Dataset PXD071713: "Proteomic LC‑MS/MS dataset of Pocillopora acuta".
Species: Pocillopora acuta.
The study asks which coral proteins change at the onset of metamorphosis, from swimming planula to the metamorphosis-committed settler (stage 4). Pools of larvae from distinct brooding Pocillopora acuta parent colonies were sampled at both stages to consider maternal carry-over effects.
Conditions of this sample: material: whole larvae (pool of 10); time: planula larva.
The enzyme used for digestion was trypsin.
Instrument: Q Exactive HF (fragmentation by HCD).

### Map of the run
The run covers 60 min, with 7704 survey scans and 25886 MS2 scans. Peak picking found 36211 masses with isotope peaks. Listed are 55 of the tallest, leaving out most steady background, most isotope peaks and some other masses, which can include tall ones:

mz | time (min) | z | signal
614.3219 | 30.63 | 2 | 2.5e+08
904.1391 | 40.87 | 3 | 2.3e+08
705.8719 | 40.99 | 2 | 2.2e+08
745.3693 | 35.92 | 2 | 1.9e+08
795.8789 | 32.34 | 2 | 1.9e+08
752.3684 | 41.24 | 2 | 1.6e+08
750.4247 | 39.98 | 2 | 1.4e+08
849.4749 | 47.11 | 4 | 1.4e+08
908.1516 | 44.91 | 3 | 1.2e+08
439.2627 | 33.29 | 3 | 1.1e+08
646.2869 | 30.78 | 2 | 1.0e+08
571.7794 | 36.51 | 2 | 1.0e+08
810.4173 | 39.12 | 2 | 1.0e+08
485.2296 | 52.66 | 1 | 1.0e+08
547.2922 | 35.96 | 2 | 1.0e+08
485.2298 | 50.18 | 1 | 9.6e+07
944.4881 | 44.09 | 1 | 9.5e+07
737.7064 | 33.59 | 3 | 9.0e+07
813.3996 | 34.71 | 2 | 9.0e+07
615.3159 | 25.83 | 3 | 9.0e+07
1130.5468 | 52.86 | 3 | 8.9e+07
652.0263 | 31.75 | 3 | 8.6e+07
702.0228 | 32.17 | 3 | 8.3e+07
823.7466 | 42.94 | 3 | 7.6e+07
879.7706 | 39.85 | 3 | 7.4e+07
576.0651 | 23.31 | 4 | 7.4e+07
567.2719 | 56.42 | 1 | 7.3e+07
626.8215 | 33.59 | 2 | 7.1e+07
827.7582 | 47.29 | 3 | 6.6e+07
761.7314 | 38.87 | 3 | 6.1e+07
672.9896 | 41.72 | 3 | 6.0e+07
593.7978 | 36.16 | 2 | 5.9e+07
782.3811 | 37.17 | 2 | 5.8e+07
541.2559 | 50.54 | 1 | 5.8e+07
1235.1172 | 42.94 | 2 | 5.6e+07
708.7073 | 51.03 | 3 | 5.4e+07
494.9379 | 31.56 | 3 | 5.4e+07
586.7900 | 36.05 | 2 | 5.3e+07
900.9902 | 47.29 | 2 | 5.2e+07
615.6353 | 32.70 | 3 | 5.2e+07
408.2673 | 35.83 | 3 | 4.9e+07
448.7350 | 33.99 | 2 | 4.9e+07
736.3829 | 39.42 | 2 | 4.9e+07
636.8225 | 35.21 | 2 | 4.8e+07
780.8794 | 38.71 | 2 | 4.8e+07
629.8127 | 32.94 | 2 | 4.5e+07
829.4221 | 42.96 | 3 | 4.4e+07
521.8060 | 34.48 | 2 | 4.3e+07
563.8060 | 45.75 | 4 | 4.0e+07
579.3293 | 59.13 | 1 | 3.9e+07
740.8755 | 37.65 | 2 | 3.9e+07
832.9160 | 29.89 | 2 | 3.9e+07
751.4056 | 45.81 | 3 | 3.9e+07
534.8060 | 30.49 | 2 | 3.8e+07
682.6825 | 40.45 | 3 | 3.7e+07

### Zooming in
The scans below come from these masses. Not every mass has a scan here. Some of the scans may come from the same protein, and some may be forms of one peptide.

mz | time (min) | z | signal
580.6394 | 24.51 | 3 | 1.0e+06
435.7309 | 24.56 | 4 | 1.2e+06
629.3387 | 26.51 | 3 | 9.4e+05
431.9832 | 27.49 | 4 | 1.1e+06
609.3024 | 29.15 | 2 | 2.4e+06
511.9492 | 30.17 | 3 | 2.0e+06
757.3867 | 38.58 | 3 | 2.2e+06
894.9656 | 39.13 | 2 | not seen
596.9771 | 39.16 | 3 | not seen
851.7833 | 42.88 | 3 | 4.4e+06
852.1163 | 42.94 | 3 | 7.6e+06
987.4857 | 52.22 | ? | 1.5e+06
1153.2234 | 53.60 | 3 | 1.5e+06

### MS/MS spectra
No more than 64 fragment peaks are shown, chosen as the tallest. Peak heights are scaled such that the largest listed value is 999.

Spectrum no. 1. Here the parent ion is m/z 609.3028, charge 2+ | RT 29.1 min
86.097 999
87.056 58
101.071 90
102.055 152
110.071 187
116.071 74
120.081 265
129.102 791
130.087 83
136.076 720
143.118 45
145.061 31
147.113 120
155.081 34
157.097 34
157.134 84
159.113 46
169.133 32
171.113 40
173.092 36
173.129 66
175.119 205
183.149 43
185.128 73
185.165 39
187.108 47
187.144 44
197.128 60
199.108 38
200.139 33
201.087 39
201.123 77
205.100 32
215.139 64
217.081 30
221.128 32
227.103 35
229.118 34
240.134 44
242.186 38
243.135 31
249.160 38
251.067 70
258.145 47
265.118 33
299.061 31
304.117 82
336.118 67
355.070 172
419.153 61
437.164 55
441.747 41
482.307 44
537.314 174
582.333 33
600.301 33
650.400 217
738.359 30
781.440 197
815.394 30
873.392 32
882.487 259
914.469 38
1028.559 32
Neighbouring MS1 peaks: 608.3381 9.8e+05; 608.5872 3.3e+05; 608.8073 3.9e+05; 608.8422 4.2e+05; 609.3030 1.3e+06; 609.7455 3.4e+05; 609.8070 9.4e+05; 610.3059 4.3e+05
Peptide call: DGYTMLSFKR
Match probability: 0.99
Could also be: none in contention
Labelled peaks:
86.097  Imm-L/I
136.076  Imm-Y
120.081  Imm-F
882.487  y7
650.400  y5
175.119  y1
781.440  y6
537.314  y4
201.123  internal LS
336.118  b3
173.129  internal LS-CO
419.153  b4-H2O
437.164  b4
441.747  y7++
600.301  prec-H2O++
265.118  internal YT
145.061  a2

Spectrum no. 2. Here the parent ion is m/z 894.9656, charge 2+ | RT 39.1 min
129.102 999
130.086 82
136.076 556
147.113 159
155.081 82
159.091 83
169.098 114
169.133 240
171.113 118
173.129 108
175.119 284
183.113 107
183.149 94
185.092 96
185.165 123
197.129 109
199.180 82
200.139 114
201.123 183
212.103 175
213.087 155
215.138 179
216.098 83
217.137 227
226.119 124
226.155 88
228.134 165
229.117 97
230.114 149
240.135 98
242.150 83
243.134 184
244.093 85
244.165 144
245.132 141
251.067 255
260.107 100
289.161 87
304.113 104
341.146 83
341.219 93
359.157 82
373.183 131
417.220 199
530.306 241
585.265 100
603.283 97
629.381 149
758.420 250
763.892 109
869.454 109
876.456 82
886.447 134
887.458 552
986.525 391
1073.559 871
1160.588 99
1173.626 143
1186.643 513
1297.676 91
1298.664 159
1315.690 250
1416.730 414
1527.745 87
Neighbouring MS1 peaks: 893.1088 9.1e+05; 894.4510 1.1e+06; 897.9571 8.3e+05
Peptide call: LMQTELSVEEVLQNR
Match probability: 0.99
Could also be: none in contention
Labelled peaks:
1073.559  y9
887.458  y7
1186.643  y10
1416.730  y12
986.525  y8
175.119  y1
1315.690  y11
758.420  y6
530.306  y4
217.137  a2
417.220  y3
243.134  internal EL
201.123  internal LS
215.138  internal EL-CO
212.103  internal QT-H2O
1298.664  y11-NH3
629.381  y5
230.114  internal QT
245.132  b2
886.447  prec-NH3++
869.454  y7-H2O
763.892  y13-H2O++
173.129  internal LS-CO
183.113  internal LS-H2O
260.107  internal MQ
585.265  b5-H2O
603.283  b5
229.117  internal VE
341.219  internal VLQ
1297.676  y11-H2O
289.161  y2
1527.745  y13-NH3
242.150  internal LQ
341.146  internal QTE-H2O
359.157  internal QTE

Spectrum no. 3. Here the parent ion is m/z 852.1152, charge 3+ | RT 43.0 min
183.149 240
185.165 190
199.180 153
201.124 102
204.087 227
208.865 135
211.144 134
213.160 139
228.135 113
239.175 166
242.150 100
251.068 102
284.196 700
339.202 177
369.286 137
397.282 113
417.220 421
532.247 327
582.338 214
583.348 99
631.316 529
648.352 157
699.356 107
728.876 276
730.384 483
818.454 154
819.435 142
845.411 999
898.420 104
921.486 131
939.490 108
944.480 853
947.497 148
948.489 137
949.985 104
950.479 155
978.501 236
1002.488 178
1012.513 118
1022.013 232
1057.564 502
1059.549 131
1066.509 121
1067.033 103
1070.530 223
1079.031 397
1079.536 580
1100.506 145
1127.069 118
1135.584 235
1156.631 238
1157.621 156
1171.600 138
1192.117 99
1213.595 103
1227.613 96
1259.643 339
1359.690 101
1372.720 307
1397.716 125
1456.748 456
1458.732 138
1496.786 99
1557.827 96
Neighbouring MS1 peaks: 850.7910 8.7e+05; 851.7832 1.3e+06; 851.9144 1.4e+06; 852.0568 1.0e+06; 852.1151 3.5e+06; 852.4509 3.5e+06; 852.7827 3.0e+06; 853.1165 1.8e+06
Peptide call: VALINSGPDEGKLCVIVDVVDQNR selected as M+1
Match probability: 0.90
Could also be: none in contention
Labelled peaks:
845.411  y7
944.480  y8
284.196  b3
1079.536  y20++ isotope
631.316  y5
1057.564  y9
730.384  y6
417.220  y3
1079.031  y20++
1259.643  y11
532.247  y4
1372.720  y12
1156.631  y10
978.501  y18++
1135.584  y21++
1022.013  y19++
1070.530  y20-NH3++
185.165  internal VI-CO
950.479  y17++ isotope
213.160  internal VI
369.286  a4
1397.716  b14
1127.069  y21-NH3++
397.282  b4
228.135  internal IN
699.356  b14++
949.985  y17++
1496.786  b15
1192.117  y22++

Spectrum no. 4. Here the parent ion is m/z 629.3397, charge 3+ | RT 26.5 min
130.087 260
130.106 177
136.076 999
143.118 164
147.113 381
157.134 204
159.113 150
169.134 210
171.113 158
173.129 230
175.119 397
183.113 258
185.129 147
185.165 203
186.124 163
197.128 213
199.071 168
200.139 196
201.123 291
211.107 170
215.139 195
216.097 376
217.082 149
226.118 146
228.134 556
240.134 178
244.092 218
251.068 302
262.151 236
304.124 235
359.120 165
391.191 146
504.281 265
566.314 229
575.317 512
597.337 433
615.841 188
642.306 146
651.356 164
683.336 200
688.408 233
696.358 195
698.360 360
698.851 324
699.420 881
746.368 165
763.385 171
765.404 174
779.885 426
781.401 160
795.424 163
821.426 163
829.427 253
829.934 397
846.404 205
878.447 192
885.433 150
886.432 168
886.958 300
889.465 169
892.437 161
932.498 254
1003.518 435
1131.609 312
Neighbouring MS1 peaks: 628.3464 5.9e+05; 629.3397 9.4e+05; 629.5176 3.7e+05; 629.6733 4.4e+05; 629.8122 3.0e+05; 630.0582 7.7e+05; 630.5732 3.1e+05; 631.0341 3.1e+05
Peptide call: INEDLAVKNNSLALESR
Match probability: 0.99
Could also be: none in contention
Labelled peaks:
228.134  b2
575.317  y5
1003.518  y9
175.119  y1
829.934  y15++
1131.609  y10
886.958  y16++
504.281  y4
262.151  y2
688.408  y6
566.314  y10++
200.139  a2
878.447  y16-NH3++
615.841  y11++
765.404  y14++
211.107  b2-NH3
889.465  y8
359.120  internal NED
651.356  y12++
821.426  y15-NH3++
391.191  y3

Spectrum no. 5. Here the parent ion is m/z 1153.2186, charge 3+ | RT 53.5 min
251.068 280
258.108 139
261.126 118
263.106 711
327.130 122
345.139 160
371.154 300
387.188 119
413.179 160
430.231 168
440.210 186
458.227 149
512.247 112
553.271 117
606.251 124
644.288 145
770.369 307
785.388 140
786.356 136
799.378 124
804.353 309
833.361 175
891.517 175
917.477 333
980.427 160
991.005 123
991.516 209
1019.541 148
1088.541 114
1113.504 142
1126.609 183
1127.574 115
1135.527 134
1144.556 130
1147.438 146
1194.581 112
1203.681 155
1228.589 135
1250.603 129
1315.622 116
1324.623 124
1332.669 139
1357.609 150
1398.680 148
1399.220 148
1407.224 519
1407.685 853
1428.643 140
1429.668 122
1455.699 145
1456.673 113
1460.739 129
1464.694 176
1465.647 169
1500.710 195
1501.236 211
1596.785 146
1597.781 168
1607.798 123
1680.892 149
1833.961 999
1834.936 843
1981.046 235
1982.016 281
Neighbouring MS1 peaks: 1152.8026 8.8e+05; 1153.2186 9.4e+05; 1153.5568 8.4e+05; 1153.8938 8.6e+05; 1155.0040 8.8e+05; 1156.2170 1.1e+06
Peptide call: AADSLADPSEYEN[+0.9840]LFPEFQEALQAEQFLKR
Match probability: 0.75
Could also be: none in contention
Labelled peaks:
1833.961  y15
1407.685  y23++
917.477  y15++
371.154  internal ADPS
1981.046  y16
1500.710  y25++
440.210  b5-H2O
891.517  y7
430.231  a5
345.139  b4
1203.681  y10
458.227  b5
1398.680  y23-H2O++
644.288  b7
258.108  b3
991.005  y16++
327.130  b4-H2O
387.188  internal ADSL
1315.622  y21++
1456.673  y24-NH3++

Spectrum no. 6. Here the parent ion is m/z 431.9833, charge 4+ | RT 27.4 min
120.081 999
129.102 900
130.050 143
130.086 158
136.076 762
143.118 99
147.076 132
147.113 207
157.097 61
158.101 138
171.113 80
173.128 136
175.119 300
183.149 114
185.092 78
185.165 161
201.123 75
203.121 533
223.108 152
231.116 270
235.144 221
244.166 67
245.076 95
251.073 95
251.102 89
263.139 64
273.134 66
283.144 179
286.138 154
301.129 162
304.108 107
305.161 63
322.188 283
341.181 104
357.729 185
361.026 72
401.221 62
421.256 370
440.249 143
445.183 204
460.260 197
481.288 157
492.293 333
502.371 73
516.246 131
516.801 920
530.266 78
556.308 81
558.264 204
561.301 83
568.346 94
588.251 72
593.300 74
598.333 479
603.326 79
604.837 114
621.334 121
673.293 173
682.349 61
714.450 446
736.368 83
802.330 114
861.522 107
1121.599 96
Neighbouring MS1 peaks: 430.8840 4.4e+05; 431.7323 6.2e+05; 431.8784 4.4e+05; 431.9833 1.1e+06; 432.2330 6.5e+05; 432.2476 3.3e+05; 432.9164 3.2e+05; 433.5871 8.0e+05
Peptide call: MVIGDPSYFPDKVKK selected as M+1
Match probability: 0.99
Could also be: none in contention
Labelled peaks:
120.081  Imm-F
129.102  y1-H2O
136.076  Imm-Y
203.121  a2
714.450  y6
231.116  b2
147.113  y1
357.729  y6++
130.086  y1-NH3
286.138  internal IGD
440.249  internal PDKV
516.246  b5
604.837  y10++
861.522  y7
341.181  internal PDK
568.346  internal PDKVK
556.308  y9++
502.371  y4
401.221  b4
682.349  y12-NH3++

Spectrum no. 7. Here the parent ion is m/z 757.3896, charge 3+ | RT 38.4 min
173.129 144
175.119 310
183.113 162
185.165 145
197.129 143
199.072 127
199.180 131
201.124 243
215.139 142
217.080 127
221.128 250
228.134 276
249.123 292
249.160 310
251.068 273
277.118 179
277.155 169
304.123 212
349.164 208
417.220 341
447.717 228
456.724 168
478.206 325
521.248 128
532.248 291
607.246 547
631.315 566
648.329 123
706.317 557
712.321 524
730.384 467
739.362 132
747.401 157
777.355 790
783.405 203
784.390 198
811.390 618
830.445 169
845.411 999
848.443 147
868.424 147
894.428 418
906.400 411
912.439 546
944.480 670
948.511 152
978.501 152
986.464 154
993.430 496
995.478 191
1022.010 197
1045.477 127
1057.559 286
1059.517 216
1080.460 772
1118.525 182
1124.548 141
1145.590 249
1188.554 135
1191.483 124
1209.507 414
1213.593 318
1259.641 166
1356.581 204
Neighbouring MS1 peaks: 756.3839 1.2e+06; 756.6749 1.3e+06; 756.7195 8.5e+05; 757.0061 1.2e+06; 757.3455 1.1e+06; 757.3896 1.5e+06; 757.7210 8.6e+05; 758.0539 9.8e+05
Peptide call: INSGPDEGKLCVIVDVVDQNR
Match probability: 0.90
Could also be: none in contention
Labelled peaks:
845.411  y7
944.480  y8
631.315  y5
730.384  y6
417.220  y3
1213.593  b12
175.119  y1
532.248  y4
1057.559  y9
228.134  b2
1022.010  y19++
1259.641  y11
978.501  y18++

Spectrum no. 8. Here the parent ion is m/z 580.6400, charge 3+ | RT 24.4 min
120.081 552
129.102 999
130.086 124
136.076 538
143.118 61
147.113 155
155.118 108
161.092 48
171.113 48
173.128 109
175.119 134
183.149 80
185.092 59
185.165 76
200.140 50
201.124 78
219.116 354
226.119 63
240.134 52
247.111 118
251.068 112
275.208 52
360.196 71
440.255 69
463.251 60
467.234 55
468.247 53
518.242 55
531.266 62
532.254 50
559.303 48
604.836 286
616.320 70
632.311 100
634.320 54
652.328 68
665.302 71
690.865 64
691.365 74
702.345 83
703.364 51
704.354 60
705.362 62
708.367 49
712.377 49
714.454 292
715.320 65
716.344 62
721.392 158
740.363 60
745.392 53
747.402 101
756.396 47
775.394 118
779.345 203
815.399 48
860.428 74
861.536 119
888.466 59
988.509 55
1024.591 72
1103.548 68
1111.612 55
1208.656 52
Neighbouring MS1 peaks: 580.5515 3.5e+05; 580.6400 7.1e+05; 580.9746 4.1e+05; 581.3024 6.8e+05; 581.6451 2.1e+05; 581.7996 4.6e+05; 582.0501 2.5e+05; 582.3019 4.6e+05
Peptide call: M[+15.9949]VIGDPSYFPDKVKK
Match probability: 0.99
Could also be: none in contention
Labelled peaks:
129.102  y1-H2O
120.081  Imm-F
136.076  Imm-Y
219.116  a2
714.454  y6
604.836  y10++
147.113  y1
130.086  y1-NH3
861.536  y7
247.111  b2
747.402  y13++
691.365  y12++ isotope
1024.591  y8
360.196  b3
652.328  b7-CH4SO
690.865  y12++
143.118  internal IG-CO
185.092  internal PS
1111.612  y9
468.247  b5-CH4SO
1208.656  y10
275.208  y2
532.254  b5
171.113  internal IG
815.399  b8-CH4SO

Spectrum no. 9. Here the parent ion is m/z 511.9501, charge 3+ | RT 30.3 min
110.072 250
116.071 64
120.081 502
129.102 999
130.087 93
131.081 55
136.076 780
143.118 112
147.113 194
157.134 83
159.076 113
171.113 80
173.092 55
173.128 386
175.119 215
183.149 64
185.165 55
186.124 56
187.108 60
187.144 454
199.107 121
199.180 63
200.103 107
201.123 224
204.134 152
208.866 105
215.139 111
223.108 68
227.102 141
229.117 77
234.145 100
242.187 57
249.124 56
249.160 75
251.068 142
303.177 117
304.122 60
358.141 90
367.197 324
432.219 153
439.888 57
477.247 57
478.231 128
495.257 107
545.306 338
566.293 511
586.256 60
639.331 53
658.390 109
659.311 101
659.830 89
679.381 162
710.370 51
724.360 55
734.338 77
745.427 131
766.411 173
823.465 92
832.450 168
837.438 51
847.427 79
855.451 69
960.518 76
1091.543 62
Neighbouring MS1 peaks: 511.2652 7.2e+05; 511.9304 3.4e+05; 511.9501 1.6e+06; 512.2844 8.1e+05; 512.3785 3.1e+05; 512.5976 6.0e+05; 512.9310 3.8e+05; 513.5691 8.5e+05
Peptide call: IKLYSYSLAQYGK
Match probability: 0.99
Could also be: none in contention
Labelled peaks:
129.102  y1-H2O
136.076  Imm-Y
566.293  y5
367.197  y3
147.113  y1
766.411  y7
679.381  y6
204.134  y2
478.231  y4-NH3
495.257  y4
130.087  y1-NH3
855.451  b7
187.108  y2-NH3
477.247  y4-H2O
242.187  b2
186.124  y2-H2O

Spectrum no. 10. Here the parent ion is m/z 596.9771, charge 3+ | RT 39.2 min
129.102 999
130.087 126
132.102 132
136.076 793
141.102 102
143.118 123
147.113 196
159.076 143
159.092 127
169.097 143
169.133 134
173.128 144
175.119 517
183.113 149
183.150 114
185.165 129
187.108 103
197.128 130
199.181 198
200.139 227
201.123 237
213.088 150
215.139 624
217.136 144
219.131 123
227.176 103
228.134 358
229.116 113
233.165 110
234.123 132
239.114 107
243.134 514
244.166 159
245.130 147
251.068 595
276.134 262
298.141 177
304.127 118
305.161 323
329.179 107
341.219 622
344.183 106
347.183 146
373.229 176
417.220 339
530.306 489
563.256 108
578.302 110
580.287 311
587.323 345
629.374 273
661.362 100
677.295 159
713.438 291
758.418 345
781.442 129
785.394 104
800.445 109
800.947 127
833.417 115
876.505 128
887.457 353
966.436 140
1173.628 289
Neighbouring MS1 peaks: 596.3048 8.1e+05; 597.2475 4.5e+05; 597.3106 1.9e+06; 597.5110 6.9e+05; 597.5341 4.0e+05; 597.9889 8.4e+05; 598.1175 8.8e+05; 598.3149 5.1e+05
Same neutral mass as scan 2, in a different charge state and at about the same time. Recurring here: that scan's b2, y1, y3, y4, y5, y6 and y7.
Peptide call: LMQTELSVEEVLQNR
Match probability: 0.99
Could also be: none in contention
Labelled peaks:
175.119  y1
530.306  y4
887.457  y7
758.418  y6
417.220  y3
629.374  y5
245.130  b2
217.136  a2
785.394  b7-H2O

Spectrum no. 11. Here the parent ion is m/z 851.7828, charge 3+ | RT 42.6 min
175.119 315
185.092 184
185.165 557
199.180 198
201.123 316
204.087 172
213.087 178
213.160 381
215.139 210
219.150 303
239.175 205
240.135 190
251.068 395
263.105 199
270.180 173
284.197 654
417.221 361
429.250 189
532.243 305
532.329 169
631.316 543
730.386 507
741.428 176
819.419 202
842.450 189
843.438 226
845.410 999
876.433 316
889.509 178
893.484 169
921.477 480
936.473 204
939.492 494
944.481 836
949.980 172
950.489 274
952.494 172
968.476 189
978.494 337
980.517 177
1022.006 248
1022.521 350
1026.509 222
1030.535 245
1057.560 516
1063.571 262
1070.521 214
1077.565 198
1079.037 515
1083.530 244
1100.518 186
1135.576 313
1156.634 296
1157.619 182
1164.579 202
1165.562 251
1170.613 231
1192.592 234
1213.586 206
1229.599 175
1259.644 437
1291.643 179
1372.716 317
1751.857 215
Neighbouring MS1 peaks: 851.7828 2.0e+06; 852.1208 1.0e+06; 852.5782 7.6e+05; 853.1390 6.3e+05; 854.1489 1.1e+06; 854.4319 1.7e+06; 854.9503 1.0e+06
Relative to scan 7, the neutral mass is about 283.18 Da heavier. Shared peaks include that scan's y5, y6, y7, y8, y9, y11, y18++ and y19++.
Peptide call: VALINSGPDEGKLCVIVDVVDQNR
Match probability: 0.90
Could also be: none in contention
Labelled peaks:
845.410  y7
944.481  y8
284.197  b3
185.165  internal VI-CO
631.316  y5
1057.560  y9
1079.037  y20++
730.386  y6
1259.644  y11
213.160  internal VI
417.221  y3
978.494  y18++
1372.716  y12
175.119  y1
1135.576  y21++
532.243  y4
1156.634  y10
950.489  y17++ isotope
1022.006  y19++
1070.521  y20-NH3++
1164.579  b12-NH3
429.250  internal LCVI
185.092  internal PD-CO
213.087  internal PD
949.980  y17++

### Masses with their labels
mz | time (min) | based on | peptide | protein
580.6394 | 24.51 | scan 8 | M[+15.9949]VIGDPSYFPDKVKK | Rab GDP dissociation inhibitor (A0A3M6V078)
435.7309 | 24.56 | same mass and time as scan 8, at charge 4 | M[+15.9949]VIGDPSYFPDKVKK | Rab GDP dissociation inhibitor (A0A3M6V078)
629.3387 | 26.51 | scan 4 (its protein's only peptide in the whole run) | INEDLAVKNNSLALESR | Tektin (A0A3M6TAW8) (rests on one peptide)
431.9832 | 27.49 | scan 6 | MVIGDPSYFPDKVKK selected as M+1 | Rab GDP dissociation inhibitor (A0A3M6V078)
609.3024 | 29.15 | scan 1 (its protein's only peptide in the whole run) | DGYTMLSFKR | DOMON domain-containing protein (A0A3M6UH94) (rests on one peptide)
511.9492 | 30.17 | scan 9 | IKLYSYSLAQYGK | Rab GDP dissociation inhibitor (A0A3M6V078)
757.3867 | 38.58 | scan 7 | INSGPDEGKLCVIVDVVDQNR | Large ribosomal subunit protein eL14 (A0A3M6UCV9)
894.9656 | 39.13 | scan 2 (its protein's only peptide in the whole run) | LMQTELSVEEVLQNR | Protein MIX23 (A0AAU9VTL9) (rests on one peptide)
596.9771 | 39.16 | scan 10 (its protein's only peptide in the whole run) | LMQTELSVEEVLQNR | Protein MIX23 (A0AAU9VTL9) (rests on one peptide)
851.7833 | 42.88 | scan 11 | VALINSGPDEGKLCVIVDVVDQNR | Large ribosomal subunit protein eL14 (A0A3M6UCV9)
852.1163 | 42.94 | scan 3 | VALINSGPDEGKLCVIVDVVDQNR selected as M+1 | Large ribosomal subunit protein eL14 (A0A3M6UCV9)
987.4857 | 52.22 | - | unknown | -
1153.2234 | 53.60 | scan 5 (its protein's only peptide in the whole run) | AADSLADPSEYEN[+0.9840]LFPEFQEALQAEQFLKR (uncertain) | Coatomer subunit beta' (A0A3M6T9T2), if the peptide is right (rests on one peptide)

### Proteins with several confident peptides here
- Scans 3, 7 and 11: 2 peptides of Large ribosomal subunit protein eL14 (pdam_00010304, A0A3M6UCV9, Pocillopora damicornis). These scans cover residues 12-35 of its 126 residues.
- Scans 6, 8 and 9: 2 peptides of Rab GDP dissociation inhibitor (pdam_00014019, A0A3M6V078, Pocillopora damicornis). These scans cover residues 185-197 and 256-270 of its 421 residues.